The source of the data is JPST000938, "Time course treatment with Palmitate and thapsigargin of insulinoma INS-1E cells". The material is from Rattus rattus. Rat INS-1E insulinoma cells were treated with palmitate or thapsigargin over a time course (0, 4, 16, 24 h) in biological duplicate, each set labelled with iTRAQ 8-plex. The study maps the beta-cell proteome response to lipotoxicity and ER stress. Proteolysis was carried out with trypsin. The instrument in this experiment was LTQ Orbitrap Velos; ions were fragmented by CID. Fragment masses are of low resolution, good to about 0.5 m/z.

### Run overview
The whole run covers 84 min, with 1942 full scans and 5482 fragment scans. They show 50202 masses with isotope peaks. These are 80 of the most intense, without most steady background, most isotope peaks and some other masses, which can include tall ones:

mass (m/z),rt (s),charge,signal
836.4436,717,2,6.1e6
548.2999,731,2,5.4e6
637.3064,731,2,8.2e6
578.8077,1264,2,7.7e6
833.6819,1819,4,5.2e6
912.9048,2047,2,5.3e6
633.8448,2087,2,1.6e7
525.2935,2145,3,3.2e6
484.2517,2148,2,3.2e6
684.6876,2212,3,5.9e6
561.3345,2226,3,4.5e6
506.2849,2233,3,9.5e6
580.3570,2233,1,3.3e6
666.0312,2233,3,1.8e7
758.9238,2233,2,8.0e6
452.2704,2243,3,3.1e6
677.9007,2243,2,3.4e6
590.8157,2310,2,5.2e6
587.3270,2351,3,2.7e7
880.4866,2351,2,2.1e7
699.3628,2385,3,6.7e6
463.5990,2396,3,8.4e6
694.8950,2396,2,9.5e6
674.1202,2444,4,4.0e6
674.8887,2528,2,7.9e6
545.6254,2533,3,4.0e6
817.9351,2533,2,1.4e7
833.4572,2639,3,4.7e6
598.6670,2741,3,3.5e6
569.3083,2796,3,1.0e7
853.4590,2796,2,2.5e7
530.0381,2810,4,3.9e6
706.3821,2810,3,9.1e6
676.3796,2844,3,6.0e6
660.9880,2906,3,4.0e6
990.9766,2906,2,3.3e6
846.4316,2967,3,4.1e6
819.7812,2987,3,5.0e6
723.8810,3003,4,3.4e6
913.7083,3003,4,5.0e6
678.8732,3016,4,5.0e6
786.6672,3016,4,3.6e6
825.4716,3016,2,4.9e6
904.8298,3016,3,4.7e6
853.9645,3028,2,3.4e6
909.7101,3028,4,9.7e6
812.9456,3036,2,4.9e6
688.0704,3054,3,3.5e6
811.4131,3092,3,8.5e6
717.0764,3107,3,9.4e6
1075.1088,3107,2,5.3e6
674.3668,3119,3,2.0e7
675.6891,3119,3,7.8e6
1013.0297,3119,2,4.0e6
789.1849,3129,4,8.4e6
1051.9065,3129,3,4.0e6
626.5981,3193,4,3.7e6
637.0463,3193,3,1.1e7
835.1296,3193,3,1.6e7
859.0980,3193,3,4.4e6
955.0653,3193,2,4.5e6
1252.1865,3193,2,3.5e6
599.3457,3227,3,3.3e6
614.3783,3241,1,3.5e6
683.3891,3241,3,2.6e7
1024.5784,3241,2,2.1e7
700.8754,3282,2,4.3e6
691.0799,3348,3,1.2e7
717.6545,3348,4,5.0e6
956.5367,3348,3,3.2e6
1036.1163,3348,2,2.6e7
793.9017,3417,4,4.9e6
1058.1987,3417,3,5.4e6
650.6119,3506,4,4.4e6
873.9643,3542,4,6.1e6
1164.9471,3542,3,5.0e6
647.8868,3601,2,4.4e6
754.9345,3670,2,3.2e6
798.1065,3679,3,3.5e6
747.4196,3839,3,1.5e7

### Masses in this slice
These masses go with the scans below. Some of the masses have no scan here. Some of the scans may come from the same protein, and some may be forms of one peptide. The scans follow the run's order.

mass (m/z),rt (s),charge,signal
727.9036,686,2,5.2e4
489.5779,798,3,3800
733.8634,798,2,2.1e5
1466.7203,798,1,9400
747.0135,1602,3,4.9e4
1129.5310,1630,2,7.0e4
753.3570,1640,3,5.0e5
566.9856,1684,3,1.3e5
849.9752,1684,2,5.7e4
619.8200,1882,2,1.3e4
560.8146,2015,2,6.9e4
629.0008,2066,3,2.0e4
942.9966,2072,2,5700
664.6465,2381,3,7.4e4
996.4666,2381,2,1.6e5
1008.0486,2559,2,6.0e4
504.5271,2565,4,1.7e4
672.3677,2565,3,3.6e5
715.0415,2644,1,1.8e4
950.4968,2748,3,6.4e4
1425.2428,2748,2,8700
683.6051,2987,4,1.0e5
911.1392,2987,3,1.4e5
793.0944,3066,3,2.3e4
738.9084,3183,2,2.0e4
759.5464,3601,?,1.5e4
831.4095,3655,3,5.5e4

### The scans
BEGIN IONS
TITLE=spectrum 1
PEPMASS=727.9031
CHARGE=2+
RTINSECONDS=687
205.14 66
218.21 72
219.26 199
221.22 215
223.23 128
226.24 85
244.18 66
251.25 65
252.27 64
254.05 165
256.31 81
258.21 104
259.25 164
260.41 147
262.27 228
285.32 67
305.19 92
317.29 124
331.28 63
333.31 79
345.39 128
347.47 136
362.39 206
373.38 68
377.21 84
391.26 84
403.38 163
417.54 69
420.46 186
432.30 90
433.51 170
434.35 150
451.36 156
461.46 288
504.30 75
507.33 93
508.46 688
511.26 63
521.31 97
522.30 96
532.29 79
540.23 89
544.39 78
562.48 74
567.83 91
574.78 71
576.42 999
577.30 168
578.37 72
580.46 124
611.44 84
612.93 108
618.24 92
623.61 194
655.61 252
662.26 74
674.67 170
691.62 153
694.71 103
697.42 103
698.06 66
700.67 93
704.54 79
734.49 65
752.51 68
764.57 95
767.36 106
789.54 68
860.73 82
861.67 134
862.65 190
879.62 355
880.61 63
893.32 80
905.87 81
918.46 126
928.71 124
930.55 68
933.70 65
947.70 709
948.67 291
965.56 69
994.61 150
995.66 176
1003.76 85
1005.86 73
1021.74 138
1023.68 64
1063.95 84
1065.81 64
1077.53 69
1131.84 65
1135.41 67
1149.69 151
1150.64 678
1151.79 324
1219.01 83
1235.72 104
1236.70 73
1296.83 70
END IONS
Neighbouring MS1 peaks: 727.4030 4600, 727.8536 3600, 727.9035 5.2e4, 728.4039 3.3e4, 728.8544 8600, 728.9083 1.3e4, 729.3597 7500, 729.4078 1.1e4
Peak identities: 451.36 y1, 508.46 y2, 623.61 y3, 879.62 y5, 994.61 y6, 362.39 b1, 461.46 b2, 576.42 b3, 704.54 b4, 947.70 b6, 734.49 y4-NH3, 930.55 b6-NH3, 433.51 a2 or y1-H2O, 577.30 b3 iso1, 880.61 y5 iso1, 948.67 b6 iso1
Potential peptides:
  (+304.21)-GVDQQDGK(+304.21) (0.99)
Protein: Caspase-2 (Casp2, P55215, Rattus norvegicus)

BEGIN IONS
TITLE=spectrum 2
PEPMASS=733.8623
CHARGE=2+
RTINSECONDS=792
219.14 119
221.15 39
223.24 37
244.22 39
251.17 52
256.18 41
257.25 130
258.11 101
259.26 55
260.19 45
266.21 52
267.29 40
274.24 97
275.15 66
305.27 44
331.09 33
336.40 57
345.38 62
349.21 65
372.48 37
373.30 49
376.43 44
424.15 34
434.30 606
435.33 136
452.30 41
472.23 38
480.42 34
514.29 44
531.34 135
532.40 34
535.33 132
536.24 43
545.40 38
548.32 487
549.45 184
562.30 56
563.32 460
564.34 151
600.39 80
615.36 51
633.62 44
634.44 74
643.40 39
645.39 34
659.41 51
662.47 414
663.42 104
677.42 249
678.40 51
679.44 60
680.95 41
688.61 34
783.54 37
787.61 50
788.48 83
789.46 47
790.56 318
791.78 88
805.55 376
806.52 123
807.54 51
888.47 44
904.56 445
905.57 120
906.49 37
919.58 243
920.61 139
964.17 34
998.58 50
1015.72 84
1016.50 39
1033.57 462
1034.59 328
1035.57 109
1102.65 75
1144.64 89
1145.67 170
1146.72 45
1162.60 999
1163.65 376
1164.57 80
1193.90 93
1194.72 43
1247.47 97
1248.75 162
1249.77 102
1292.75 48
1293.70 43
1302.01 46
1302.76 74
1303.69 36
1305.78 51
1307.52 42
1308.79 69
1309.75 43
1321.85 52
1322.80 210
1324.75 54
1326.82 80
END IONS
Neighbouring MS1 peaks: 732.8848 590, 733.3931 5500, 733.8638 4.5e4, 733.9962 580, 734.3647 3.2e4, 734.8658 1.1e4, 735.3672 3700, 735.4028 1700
Peak identities: 274.24 y2, 548.32 y4, 677.42 y5, 805.55 y6, 904.56 y7, 1033.57 y8, 563.32 b2, 662.47 b3, 790.56 b4, 919.58 b5, 1292.75 b8, 257.25 y2-NH3, 531.34 y4-NH3, 659.41 y5-H2O, 788.48 y6-NH3, 545.40 b2-H2O, 535.33 a2, 634.44 a3, 434.30 y3 or b1, 532.40 y4-NH3 iso1, 549.45 y4 iso1, 564.34 b2 iso1, 663.42 b3 iso1, 678.40 y5 iso1, 789.46 y6-NH3 iso1, 806.52 y6 iso1, 905.57 y7 iso1, 920.61 b5 iso1, 1034.59 y8 iso1, 1293.70 b8 iso1
Potential peptides:
  (+304.21)-EEVQENC(+57.02)VR (0.99)
Protein: Estrogen-induced osteoclastogenesis regulator 1 (Eeig1, A0ABK0LPZ9, Rattus norvegicus)

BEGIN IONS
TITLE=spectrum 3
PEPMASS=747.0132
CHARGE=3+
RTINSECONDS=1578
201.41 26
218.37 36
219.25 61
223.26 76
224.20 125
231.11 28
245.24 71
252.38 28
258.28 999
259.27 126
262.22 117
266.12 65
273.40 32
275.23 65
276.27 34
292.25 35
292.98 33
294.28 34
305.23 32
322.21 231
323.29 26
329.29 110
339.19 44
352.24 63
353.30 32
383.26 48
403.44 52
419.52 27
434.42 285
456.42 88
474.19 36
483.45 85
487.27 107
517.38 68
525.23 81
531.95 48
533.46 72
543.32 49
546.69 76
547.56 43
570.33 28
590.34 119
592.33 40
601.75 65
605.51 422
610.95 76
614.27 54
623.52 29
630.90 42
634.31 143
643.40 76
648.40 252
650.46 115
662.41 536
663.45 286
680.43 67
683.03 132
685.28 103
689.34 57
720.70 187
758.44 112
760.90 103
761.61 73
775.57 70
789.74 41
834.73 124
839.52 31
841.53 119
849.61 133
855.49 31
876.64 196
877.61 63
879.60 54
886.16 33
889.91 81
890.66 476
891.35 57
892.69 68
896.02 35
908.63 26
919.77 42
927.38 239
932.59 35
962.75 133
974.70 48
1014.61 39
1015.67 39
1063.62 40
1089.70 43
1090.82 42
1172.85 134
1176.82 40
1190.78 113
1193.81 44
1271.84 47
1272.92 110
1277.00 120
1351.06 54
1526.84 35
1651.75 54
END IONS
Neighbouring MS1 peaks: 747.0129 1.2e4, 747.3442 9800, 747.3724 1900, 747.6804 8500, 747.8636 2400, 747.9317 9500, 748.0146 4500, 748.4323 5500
Peak identities: 322.21 y2, 614.27 y4, 962.75 y7, 1063.62 y8, 789.74 y13^2, 434.42 b1, 662.41 b3, 761.61 b4, 876.64 b5, 1176.82 b8, 305.23 y2-NH3, 1014.61 b6-H2O, 663.45 b3 iso1, 877.61 b5 iso1
Potential peptides:
  (+304.21)-EIDVDRSGTM(+15.99)NSYEM(+15.99)R (0.99)
Protein: Calpain-2 catalytic subunit (Capn2, Q07009, Rattus norvegicus)

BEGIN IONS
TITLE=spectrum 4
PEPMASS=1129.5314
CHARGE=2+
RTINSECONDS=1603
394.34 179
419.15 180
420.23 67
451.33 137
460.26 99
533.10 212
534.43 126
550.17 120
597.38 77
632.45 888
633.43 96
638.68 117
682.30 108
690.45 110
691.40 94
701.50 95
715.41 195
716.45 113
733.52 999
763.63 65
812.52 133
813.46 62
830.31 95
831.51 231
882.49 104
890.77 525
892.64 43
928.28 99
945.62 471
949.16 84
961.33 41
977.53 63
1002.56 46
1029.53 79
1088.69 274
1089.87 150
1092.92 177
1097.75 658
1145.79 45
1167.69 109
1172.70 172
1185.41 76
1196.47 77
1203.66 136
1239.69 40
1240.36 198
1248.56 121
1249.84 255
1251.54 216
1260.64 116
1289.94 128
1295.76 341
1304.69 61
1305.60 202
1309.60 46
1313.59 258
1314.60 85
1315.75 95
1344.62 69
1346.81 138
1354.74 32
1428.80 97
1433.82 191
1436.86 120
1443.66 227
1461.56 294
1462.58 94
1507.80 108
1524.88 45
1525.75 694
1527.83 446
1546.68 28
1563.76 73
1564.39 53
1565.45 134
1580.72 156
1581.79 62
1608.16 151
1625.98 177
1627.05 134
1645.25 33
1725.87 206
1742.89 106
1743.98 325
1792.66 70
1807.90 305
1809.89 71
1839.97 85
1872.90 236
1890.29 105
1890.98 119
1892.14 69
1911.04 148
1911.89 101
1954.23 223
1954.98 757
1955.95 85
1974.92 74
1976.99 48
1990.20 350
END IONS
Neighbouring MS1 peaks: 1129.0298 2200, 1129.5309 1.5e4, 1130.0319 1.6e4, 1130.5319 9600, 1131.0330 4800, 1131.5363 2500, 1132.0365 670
Peak identities: 451.33 y1, 1313.59 y7, 1428.80 y8, 1525.75 y9, 763.63 y9^2, 1725.87 y11, 1839.97 y12, 632.45 b3, 733.52 b4, 945.62 b6, 1239.69 b8, 1807.90 b12, 597.38 y2-NH3, 1002.56 y5-NH3, 812.52 b5-H2O, 633.43 b3 iso1, 1314.60 y7 iso1
Potential peptides:
  (+304.21)-NNVTPDMM(+31.99)EEM(+15.99)YK(+304.21) (0.55)
  (+304.21)-NNVTPDM(+31.99)MEEM(+15.99)YK(+304.21) (0.35)
Protein: Large ribosomal subunit protein uL18 (Rpl5, P09895, Rattus norvegicus)

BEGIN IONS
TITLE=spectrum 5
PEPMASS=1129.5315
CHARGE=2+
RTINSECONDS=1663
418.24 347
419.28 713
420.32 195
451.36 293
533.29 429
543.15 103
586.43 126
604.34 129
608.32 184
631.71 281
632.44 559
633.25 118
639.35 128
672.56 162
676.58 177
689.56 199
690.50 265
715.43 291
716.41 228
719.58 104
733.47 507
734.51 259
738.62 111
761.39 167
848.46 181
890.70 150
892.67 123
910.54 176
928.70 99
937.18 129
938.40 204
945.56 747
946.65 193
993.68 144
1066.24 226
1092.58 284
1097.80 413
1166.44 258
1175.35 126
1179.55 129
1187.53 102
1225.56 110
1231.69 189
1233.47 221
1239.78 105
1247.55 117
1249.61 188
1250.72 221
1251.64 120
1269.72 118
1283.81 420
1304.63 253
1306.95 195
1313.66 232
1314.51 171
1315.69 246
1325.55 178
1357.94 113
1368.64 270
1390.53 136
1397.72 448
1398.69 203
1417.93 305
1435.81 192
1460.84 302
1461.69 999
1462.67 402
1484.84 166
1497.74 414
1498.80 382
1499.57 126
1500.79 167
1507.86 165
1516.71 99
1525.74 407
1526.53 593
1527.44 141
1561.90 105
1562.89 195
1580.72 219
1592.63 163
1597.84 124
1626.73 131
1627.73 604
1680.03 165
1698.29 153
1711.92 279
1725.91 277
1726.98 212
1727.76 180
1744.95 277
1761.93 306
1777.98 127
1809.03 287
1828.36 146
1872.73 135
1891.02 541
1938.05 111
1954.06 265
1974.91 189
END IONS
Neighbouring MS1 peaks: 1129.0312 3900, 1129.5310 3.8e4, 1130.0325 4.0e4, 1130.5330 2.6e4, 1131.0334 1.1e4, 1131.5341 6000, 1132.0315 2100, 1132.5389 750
Peak identities: 451.36 y1, 761.39 y3, 1313.66 y7, 1525.74 y9, 1626.73 y10, 1725.91 y11, 419.28 b1, 533.29 b2, 632.44 b3, 733.47 b4, 945.56 b6, 1368.64 b9, 1497.74 b10, 715.43 b4-H2O, 1627.73 b11-NH3, 604.34 a3, 420.32 b1 iso1, 633.25 b3 iso1, 734.51 b4 iso1, 946.65 b6 iso1, 1314.51 y7 iso1, 1498.80 b10 iso1, 1726.98 y11 iso1
Potential peptides:
  (+304.21)-NNVTPDM(+31.99)MEEM(+15.99)YK(+304.21) (0.50)
  (+304.21)-NNVTPDMM(+31.99)EEM(+15.99)YK(+304.21) (0.40)
Protein: Large ribosomal subunit protein uL18 (Rpl5, P09895, Rattus norvegicus)

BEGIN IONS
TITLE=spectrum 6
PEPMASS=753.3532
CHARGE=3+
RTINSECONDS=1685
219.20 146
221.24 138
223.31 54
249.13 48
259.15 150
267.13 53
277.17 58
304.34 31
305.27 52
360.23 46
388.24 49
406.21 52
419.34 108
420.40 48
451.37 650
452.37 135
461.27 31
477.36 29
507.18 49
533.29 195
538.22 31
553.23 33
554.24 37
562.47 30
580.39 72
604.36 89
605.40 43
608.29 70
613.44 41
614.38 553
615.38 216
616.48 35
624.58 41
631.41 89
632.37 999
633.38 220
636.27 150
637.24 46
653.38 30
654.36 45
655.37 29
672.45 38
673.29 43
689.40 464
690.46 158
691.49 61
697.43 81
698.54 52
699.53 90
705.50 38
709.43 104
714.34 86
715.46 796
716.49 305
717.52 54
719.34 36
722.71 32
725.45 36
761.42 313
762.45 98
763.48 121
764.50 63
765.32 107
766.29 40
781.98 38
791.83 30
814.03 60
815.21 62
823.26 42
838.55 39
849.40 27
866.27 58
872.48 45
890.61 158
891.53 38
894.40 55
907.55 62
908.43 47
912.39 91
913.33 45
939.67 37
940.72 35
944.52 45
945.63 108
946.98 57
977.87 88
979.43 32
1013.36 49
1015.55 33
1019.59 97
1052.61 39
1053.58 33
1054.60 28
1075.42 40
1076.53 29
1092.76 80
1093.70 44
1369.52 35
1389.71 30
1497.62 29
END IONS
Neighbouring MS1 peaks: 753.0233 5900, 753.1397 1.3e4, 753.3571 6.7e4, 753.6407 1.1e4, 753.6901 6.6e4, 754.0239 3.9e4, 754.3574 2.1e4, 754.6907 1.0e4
Peak identities: 451.37 y1, 614.38 y2, 761.42 y3, 890.61 y4, 1019.59 y5, 763.48 y9^2, 419.34 b1, 533.29 b2, 632.37 b3, 945.63 b6, 1497.62 b10, 872.48 y4-H2O, 604.36 a3, 452.37 y1 iso1, 633.38 b3 iso1, 762.45 y3 iso1, 891.53 y4 iso1
Potential peptides:
  (+304.21)-NNVTPDMM(+31.99)EEM(+15.99)YK(+304.21) (0.70)
  (+304.21)-NNVTPDM(+31.99)MEEM(+15.99)YK(+304.21) (0.20)
Protein: Large ribosomal subunit protein uL18 (Rpl5, P09895, Rattus norvegicus)

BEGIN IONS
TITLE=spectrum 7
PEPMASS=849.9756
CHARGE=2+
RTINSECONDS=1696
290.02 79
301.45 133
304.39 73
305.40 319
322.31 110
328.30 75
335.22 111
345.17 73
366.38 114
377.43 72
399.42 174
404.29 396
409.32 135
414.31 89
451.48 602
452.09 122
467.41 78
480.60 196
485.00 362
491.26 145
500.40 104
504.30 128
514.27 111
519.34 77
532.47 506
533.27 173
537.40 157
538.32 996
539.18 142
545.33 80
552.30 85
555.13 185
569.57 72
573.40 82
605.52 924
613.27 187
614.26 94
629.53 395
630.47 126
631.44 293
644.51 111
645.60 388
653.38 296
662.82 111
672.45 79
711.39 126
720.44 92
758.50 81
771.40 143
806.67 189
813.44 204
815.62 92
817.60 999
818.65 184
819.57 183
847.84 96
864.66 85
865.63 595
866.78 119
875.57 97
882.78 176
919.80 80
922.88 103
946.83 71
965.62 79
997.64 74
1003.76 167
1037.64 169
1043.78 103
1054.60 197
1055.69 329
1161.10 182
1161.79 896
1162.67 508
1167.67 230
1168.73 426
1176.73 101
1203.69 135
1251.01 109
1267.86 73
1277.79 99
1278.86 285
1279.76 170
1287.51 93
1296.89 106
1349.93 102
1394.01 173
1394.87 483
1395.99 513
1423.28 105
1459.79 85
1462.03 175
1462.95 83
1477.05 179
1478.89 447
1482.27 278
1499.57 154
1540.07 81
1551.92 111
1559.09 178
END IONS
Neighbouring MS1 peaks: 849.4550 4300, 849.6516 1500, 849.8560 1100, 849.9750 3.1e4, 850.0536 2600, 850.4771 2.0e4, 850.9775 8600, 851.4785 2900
Peak identities: 451.48 y1, 538.32 y2, 653.38 y3, 997.64 y6, 1054.60 y7, 1167.67 y8, 404.29 b1, 532.47 b2, 645.60 b3, 817.60 b5, 1161.79 b8, 1037.64 y7-NH3, 1277.79 y9-H2O, 504.30 a2, 539.18 y2 iso1, 818.65 b5 iso1, 1162.67 b8 iso1
Potential peptides:
  (+304.21)-VQLGDQTDSK(+304.21) (0.99)
Protein: Midasin (Mdn1, A0A0G2K9L9, Rattus norvegicus)

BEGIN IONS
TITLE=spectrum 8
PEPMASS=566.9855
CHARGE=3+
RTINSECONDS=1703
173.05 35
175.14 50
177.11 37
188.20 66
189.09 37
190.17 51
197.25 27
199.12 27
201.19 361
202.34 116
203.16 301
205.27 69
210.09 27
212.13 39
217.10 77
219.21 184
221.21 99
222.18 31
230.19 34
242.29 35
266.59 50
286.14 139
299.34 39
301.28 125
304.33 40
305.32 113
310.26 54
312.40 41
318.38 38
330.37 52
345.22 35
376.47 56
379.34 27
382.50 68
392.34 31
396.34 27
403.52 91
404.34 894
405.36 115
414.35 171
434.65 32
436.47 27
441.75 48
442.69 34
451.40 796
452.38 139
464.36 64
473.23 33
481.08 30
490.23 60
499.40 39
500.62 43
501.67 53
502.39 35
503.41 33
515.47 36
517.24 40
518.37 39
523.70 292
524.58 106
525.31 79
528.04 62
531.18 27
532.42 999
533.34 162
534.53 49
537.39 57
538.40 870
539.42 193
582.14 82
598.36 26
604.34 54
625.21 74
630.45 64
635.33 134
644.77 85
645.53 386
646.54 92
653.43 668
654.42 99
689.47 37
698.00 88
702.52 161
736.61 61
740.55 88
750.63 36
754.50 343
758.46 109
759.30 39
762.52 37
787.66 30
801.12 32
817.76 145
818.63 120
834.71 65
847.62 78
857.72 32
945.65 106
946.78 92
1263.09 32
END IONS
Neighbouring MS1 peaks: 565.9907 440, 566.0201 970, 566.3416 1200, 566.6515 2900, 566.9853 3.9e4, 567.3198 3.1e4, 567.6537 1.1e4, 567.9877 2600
Same neutral mass as scan 7, at another charge and at about the same time. The peaks in common include that scan's b1, b2, b3, y1, y2 and y3.
Peak identities: 451.40 y1, 538.40 y2, 653.43 y3, 754.50 y4, 499.40 y6^2, 528.04 y7^2, 404.34 b1, 532.42 b2, 645.53 b3, 702.52 b4, 945.65 b6, 523.70 b7^2, 405.36 b1 iso1, 452.38 y1 iso1, 533.34 b2 iso1, 539.42 y2 iso1, 646.54 b3 iso1, 654.42 y3 iso1
Potential peptides:
  (+304.21)-VQLGDQTDSK(+304.21) (0.99)
Protein: Midasin (Mdn1, A0A0G2K9L9, Rattus norvegicus)

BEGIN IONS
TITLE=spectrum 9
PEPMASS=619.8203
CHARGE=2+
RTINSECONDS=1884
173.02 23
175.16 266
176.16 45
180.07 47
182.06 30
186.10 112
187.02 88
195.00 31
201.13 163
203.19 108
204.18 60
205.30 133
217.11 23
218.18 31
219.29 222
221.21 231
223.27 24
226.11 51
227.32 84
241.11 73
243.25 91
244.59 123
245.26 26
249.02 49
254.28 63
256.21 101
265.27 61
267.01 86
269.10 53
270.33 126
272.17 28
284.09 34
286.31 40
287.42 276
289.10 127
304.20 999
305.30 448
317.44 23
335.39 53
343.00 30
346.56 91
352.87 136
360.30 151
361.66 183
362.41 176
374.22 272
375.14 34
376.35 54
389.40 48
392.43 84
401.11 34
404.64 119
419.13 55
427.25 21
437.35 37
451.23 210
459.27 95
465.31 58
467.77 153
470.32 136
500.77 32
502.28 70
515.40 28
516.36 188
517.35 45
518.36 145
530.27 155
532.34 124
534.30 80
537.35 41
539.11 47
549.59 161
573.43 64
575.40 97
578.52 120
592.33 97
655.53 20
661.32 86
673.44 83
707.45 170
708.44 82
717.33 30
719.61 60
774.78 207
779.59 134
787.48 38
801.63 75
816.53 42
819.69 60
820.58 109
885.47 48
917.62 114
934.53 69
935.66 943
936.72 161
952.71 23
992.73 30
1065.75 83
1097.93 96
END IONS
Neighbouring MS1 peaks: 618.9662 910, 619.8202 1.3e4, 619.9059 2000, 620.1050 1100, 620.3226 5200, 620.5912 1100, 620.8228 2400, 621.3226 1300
Peak identities: 175.16 y1, 304.20 y2, 419.13 y3, 532.34 y4, 661.32 y5, 465.31 b1, 578.52 b2, 707.45 b3, 820.58 b4, 935.66 b5, 286.31 y2-H2O, 515.40 y4-NH3, 917.62 b5-H2O, 437.35 a1, 708.44 b3 iso1, 936.72 b5 iso1
Potential peptides:
  (+304.21)-C(+57.02)IELDER (0.98)
Protein: COP9 signalosome complex subunit 3 (Cops3, Q68FW9, Rattus norvegicus)

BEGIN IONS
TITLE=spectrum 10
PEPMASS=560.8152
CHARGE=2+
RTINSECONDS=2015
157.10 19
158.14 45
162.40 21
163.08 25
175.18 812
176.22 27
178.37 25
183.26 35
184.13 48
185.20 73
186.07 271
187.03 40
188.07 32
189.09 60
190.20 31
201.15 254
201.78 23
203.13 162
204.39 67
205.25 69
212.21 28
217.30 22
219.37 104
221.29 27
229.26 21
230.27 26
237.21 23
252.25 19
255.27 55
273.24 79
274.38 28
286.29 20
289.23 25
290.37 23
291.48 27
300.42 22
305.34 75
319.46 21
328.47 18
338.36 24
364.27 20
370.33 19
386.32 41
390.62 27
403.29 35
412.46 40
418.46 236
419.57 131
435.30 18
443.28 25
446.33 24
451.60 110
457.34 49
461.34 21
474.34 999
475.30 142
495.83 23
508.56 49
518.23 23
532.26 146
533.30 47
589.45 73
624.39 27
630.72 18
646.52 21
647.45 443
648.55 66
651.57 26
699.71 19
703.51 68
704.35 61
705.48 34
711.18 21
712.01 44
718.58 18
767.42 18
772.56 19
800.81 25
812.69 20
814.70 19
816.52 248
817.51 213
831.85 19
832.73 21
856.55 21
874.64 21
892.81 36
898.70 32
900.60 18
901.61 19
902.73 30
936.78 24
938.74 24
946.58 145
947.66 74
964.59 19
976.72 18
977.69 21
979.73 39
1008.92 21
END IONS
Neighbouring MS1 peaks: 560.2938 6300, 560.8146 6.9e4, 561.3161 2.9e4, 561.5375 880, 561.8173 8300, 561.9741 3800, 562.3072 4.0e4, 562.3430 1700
Peak identities: 175.18 y1, 403.29 y3, 474.34 y4, 589.45 y5, 703.51 y6, 418.46 b1, 532.26 b2, 647.45 b3, 946.58 b6, 158.14 y1-NH3, 457.34 y4-NH3, 475.30 y4 iso1, 533.30 b2 iso1, 648.55 b3 iso1, 947.66 b6 iso1
Potential peptides:
  (+304.21)-LNDALDR (0.95)
Protein: Microtubule-actin cross-linking factor 1 (Macf1, D3ZHV2, Rattus norvegicus)

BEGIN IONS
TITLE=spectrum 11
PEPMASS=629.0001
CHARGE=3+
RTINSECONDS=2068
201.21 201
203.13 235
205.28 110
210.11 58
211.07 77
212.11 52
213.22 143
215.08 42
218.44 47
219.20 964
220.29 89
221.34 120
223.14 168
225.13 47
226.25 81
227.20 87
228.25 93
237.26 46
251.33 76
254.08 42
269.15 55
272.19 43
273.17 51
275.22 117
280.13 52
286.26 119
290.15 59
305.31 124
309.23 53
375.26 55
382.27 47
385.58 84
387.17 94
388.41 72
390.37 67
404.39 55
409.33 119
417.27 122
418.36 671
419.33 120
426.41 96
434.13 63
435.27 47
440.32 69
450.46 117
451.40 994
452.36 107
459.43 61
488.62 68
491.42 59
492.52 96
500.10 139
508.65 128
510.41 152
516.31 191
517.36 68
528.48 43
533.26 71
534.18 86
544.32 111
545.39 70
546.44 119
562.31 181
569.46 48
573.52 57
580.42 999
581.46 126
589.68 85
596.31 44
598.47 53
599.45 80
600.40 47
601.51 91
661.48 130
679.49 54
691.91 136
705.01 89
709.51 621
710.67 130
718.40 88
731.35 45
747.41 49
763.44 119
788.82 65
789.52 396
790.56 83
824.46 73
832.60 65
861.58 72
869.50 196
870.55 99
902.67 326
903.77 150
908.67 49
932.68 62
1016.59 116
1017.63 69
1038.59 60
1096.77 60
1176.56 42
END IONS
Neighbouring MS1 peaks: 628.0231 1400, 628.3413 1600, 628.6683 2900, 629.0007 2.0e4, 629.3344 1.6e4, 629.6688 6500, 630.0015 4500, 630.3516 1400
Peak identities: 451.40 y1, 226.25 y1^2, 580.42 y2, 709.51 y3, 869.50 y4, 492.52 y5^2, 1096.77 y6, 418.36 b1, 546.44 b2, 661.48 b3, 789.52 b5, 902.67 b6, 1016.59 b7, 528.48 b2-H2O, 500.10 b7-H2O^2, 390.37 a1, 419.33 b1 iso1, 452.36 y1 iso1, 581.46 y2 iso1, 710.67 y3 iso1, 790.56 b5 iso1, 870.55 y4 iso1, 903.77 b6 iso1, 1017.63 b7 iso1
Potential peptides:
  (+304.21)-IQN(+0.98)GALNC(+57.02)EEK(+304.21) (0.98)
Protein: Microtubule-actin cross-linking factor 1 (Macf1, D3ZHV2, Rattus norvegicus)

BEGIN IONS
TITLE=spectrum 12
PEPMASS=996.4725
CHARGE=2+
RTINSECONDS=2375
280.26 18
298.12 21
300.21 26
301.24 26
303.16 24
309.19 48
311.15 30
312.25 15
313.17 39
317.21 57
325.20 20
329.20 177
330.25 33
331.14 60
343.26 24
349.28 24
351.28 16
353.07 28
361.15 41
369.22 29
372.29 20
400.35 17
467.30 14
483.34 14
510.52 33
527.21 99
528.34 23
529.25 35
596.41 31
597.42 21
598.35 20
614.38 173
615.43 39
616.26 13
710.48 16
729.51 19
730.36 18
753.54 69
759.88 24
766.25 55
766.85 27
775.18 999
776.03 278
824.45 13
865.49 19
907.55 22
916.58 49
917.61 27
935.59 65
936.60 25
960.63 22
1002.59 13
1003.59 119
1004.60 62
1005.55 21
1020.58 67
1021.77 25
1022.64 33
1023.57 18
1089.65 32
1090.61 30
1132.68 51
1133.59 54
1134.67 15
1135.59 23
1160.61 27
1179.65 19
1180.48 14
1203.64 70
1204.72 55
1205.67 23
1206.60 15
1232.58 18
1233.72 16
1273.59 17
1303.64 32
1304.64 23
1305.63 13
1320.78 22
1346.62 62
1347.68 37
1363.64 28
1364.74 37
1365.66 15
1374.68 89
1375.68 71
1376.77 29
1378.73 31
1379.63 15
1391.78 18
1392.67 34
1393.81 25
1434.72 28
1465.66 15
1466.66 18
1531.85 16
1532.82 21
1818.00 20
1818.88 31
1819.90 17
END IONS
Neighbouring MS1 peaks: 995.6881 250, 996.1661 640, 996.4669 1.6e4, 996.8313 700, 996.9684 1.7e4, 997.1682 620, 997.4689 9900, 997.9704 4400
Peak identities: 317.21 y3, 527.21 y5, 614.38 y6, 1020.58 y9, 775.18 y14^2, 329.20 b4, 1378.73 b13, 1465.66 b14, 300.21 y3-NH3, 596.41 y6-H2O, 753.54 y7-NH3, 916.58 y8-NH3, 1002.59 y9-H2O, 1003.59 y9-NH3, 1132.68 y10-NH3, 1203.64 y11-NH3, 1363.64 y12-NH3, 1434.72 y13-NH3, 311.15 b4-H2O, 301.24 a4, 528.34 y5 iso1, 615.43 y6 iso1, 917.61 y8-NH3 iso1, 1004.60 y9-NH3 iso1, 1021.77 y9 iso1, 1204.72 y11-NH3 iso1, 1379.63 b13 iso1
Potential peptides:
  (+42.01)-AASGDPAC(+57.02)AESYRSPLAAR (0.90)
Protein: Adenylosuccinate lyase (Adsl, A6HSY1, Rattus norvegicus)

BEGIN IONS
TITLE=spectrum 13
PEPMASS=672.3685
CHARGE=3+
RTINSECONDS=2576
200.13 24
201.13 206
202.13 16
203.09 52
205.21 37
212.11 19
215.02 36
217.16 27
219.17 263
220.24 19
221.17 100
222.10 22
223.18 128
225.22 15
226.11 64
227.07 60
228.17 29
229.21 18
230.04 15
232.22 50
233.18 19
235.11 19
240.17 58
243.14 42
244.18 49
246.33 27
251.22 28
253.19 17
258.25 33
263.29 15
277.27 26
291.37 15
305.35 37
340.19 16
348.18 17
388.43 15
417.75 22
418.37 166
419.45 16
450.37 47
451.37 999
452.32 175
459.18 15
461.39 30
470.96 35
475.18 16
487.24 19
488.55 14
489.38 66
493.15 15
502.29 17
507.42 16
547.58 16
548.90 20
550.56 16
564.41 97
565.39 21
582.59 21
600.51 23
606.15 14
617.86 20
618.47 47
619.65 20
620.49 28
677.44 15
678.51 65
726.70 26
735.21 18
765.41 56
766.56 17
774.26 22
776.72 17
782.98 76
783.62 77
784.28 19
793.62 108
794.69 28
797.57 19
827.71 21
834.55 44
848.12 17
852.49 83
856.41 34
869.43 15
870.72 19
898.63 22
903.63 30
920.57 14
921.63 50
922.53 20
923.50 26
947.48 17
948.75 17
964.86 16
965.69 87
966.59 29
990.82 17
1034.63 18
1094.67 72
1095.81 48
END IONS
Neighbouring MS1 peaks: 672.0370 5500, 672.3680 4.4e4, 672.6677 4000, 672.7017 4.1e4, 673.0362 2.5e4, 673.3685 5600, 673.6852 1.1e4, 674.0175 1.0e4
Peak identities: 451.37 y1, 564.41 y2, 678.51 y3, 793.62 y4, 921.63 y5, 582.59 y7^2, 418.37 b1, 489.38 b2, 618.47 b3, 765.41 b4, 852.49 b5, 965.69 b6, 1094.67 b7, 782.98 b11^2, 903.63 y5-H2O, 600.51 b3-H2O, 834.55 b5-H2O, 419.45 b1 iso1, 452.32 y1 iso1, 565.39 y2 iso1, 619.65 b3 iso1, 766.56 b4 iso1, 794.69 y4 iso1, 922.53 y5 iso1, 966.59 b6 iso1, 1095.81 b7 iso1
Potential peptides:
  (+304.21)-LAEM(+15.99)SLEQDNIK(+304.21) (0.99)
Protein: General transcription factor IIIC subunit 3 (Gtf3c3, D4A7Q9, Rattus norvegicus)

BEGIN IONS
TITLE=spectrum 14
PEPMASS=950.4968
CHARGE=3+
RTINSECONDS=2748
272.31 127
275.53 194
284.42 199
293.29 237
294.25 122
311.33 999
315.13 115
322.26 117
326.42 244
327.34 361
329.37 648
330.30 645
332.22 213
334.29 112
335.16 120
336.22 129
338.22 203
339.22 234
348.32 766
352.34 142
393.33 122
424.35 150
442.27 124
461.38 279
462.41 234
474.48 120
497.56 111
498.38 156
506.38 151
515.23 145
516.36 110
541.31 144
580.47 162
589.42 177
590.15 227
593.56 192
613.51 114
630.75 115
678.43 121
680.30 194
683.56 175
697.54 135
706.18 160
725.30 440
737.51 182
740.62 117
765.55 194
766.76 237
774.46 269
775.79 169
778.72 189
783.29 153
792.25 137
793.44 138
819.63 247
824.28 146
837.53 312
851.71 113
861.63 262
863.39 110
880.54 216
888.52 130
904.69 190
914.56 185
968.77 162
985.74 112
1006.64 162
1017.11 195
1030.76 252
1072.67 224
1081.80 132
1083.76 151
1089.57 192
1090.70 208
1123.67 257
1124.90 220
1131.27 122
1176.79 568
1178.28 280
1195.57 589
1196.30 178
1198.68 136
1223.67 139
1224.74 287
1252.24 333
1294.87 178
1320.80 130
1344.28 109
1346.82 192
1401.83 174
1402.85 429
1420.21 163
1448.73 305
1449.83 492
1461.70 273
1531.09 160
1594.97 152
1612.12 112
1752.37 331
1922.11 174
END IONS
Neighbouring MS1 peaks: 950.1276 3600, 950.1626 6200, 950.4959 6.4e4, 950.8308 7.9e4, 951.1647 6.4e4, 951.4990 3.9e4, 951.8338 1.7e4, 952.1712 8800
Peak identities: 348.32 y3, 461.38 y4, 589.42 y5, 1089.57 y10, 1176.79 y11, 1401.83 y13, 737.51 b1, 1320.80 b5, 1448.73 b6, 725.30 b6^2, 837.53 b8^2, 1081.80 b13^2, 1131.27 b14^2, 1195.57 b15^2, 1072.67 b13-H2O^2 or y10-NH3
Potential peptides:
  (+304.21)-K(+304.21)YEYQQPQSQADSVQLSLE (0.99)
Protein: Small integral membrane protein 19 (Smim19, A0ABK0L2T6, Rattus norvegicus)

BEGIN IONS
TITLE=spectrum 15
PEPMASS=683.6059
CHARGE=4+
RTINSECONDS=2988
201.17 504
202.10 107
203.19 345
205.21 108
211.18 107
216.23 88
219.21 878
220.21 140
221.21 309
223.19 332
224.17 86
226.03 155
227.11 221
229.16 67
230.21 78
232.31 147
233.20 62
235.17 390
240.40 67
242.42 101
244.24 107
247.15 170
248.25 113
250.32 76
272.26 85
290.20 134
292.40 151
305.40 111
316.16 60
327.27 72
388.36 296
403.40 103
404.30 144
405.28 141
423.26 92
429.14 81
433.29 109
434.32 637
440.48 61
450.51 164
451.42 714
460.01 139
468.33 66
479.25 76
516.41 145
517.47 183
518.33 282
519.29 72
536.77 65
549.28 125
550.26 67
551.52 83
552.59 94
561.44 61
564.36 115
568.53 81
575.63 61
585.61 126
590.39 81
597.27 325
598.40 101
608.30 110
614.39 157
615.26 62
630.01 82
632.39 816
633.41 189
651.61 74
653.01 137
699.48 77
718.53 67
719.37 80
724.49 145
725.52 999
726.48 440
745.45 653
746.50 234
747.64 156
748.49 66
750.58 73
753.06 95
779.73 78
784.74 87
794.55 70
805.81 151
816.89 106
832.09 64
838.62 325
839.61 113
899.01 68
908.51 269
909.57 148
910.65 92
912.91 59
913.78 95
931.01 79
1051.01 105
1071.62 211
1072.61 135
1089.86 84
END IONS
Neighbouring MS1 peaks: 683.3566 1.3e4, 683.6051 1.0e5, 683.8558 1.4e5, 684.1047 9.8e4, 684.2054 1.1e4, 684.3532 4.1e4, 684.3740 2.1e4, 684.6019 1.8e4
Peak identities: 290.20 y2, 403.40 y3, 518.33 y4, 632.39 y5, 745.45 y6, 908.51 y7, 1071.62 y8, 434.32 b1, 725.52 b3, 838.62 b4, 614.39 y5-H2O, 519.29 y4 iso1, 615.26 y5-H2O iso1, 633.41 y5 iso1, 726.48 b3 iso1, 746.50 y6 iso1, 839.61 b4 iso1, 909.57 y7 iso1, 1072.61 y8 iso1
Potential peptides:
  (+304.21)-EYQLSDSTK(+304.21)YYLNDLDR (0.99)
Protein: Guanine nucleotide-binding protein G(q) subunit alpha (Gnaq, P82471, Rattus norvegicus)

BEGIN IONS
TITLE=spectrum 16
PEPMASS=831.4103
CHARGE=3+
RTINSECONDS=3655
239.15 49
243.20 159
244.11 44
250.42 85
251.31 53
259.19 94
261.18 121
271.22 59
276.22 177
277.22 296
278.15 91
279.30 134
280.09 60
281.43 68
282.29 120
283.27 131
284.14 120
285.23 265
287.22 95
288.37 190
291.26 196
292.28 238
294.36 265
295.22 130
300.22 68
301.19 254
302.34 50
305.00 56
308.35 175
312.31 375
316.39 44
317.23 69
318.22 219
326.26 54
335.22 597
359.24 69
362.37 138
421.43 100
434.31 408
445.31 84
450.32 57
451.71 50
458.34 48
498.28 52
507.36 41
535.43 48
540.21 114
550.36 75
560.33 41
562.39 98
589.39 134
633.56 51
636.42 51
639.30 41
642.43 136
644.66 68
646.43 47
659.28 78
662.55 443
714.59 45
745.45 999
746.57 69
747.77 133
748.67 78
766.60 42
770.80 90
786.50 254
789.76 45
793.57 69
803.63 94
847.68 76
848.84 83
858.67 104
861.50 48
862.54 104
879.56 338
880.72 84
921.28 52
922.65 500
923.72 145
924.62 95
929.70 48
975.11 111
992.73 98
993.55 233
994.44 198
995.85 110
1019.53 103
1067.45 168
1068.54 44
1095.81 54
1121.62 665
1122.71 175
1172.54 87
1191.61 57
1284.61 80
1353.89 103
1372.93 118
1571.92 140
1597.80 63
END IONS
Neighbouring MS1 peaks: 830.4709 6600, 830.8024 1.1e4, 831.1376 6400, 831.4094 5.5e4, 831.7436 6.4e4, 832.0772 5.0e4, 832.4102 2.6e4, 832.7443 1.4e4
Peak identities: 335.22 y2, 662.55 y5, 922.65 y7, 993.55 y8, 1284.61 y11, 879.56 b5, 992.73 b6, 317.23 y2-H2O, 318.22 y2-NH3, 861.50 b5-H2O, 862.54 b5-NH3, 1191.61 b8-NH3, 434.31 y3 or b1, 1121.62 y10 or b7, 880.72 b5 iso1, 923.72 y7 iso1
Potential peptides:
  (+304.21)-ENM(+15.99)AIIESYGAALM(+15.99)EVVC(+57.02)R (0.99)
Protein: Nucleoporin 205 (Nup205, A0A8I5ZJ67, Rattus norvegicus)

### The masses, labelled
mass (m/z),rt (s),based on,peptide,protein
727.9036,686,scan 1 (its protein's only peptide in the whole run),(+304.21)-GVDQQDGK(+304.21),Casp2 (rests on one peptide)
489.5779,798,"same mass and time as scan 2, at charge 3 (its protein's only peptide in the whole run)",(+304.21)-EEVQENC(+57.02)VR,Eeig1 (rests on one peptide)
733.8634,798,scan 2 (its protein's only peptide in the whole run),(+304.21)-EEVQENC(+57.02)VR,Eeig1 (rests on one peptide)
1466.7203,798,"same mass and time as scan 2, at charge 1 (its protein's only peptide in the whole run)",(+304.21)-EEVQENC(+57.02)VR,Eeig1 (rests on one peptide)
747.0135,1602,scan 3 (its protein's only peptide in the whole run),(+304.21)-EIDVDRSGTM(+15.99)NSYEM(+15.99)R,Capn2 (rests on one peptide)
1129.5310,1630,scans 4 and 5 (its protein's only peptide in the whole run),(+304.21)-NNVTPDMM(+31.99)EEM(+15.99)YK(+304.21) (site uncertain),Rpl5 (rests on one peptide)
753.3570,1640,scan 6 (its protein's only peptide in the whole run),(+304.21)-NNVTPDMM(+31.99)EEM(+15.99)YK(+304.21) (site uncertain),Rpl5 (rests on one peptide)
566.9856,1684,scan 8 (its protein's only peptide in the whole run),(+304.21)-VQLGDQTDSK(+304.21),Mdn1 (rests on one peptide)
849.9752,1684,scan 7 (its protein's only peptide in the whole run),(+304.21)-VQLGDQTDSK(+304.21),Mdn1 (rests on one peptide)
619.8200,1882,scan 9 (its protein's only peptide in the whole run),(+304.21)-C(+57.02)IELDER,Cops3 (rests on one peptide)
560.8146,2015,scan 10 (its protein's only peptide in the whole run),(+304.21)-LNDALDR,Macf1 (rests on one peptide)
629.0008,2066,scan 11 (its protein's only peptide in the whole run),(+304.21)-IQN(+0.98)GALNC(+57.02)EEK(+304.21),Macf1 (rests on one peptide)
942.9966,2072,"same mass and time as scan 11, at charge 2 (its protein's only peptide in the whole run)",(+304.21)-IQN(+0.98)GALNC(+57.02)EEK(+304.21),Macf1 (rests on one peptide)
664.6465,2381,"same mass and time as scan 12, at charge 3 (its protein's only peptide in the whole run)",(+42.01)-AASGDPAC(+57.02)AESYRSPLAAR,Adsl (rests on one peptide)
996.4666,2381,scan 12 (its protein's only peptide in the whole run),(+42.01)-AASGDPAC(+57.02)AESYRSPLAAR,Adsl (rests on one peptide)
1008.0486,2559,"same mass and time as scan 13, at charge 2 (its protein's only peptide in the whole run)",(+304.21)-LAEM(+15.99)SLEQDNIK(+304.21),Gtf3c3 (rests on one peptide)
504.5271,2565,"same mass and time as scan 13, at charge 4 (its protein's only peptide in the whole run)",(+304.21)-LAEM(+15.99)SLEQDNIK(+304.21),Gtf3c3 (rests on one peptide)
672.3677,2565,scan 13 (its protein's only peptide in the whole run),(+304.21)-LAEM(+15.99)SLEQDNIK(+304.21),Gtf3c3 (rests on one peptide)
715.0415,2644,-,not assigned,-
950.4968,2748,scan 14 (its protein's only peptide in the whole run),(+304.21)-K(+304.21)YEYQQPQSQADSVQLSLE,Smim19 (rests on one peptide)
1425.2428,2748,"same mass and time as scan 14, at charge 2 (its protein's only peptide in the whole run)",(+304.21)-K(+304.21)YEYQQPQSQADSVQLSLE,Smim19 (rests on one peptide)
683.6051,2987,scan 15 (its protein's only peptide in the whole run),(+304.21)-EYQLSDSTK(+304.21)YYLNDLDR,Gnaq (rests on one peptide)
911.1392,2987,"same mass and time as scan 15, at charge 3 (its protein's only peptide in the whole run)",(+304.21)-EYQLSDSTK(+304.21)YYLNDLDR,Gnaq (rests on one peptide)
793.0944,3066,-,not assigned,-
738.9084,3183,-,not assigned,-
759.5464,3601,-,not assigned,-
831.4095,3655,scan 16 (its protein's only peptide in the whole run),(+304.21)-ENM(+15.99)AIIESYGAALM(+15.99)EVVC(+57.02)R,Nup205 (rests on one peptide)

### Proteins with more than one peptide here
- Scans 10 and 11: 2 peptides of Microtubule-actin cross-linking factor 1 (Macf1, D3ZHV2, Rattus norvegicus). These scans cover residues 436-446 and 5052-5058 of its 5430 residues.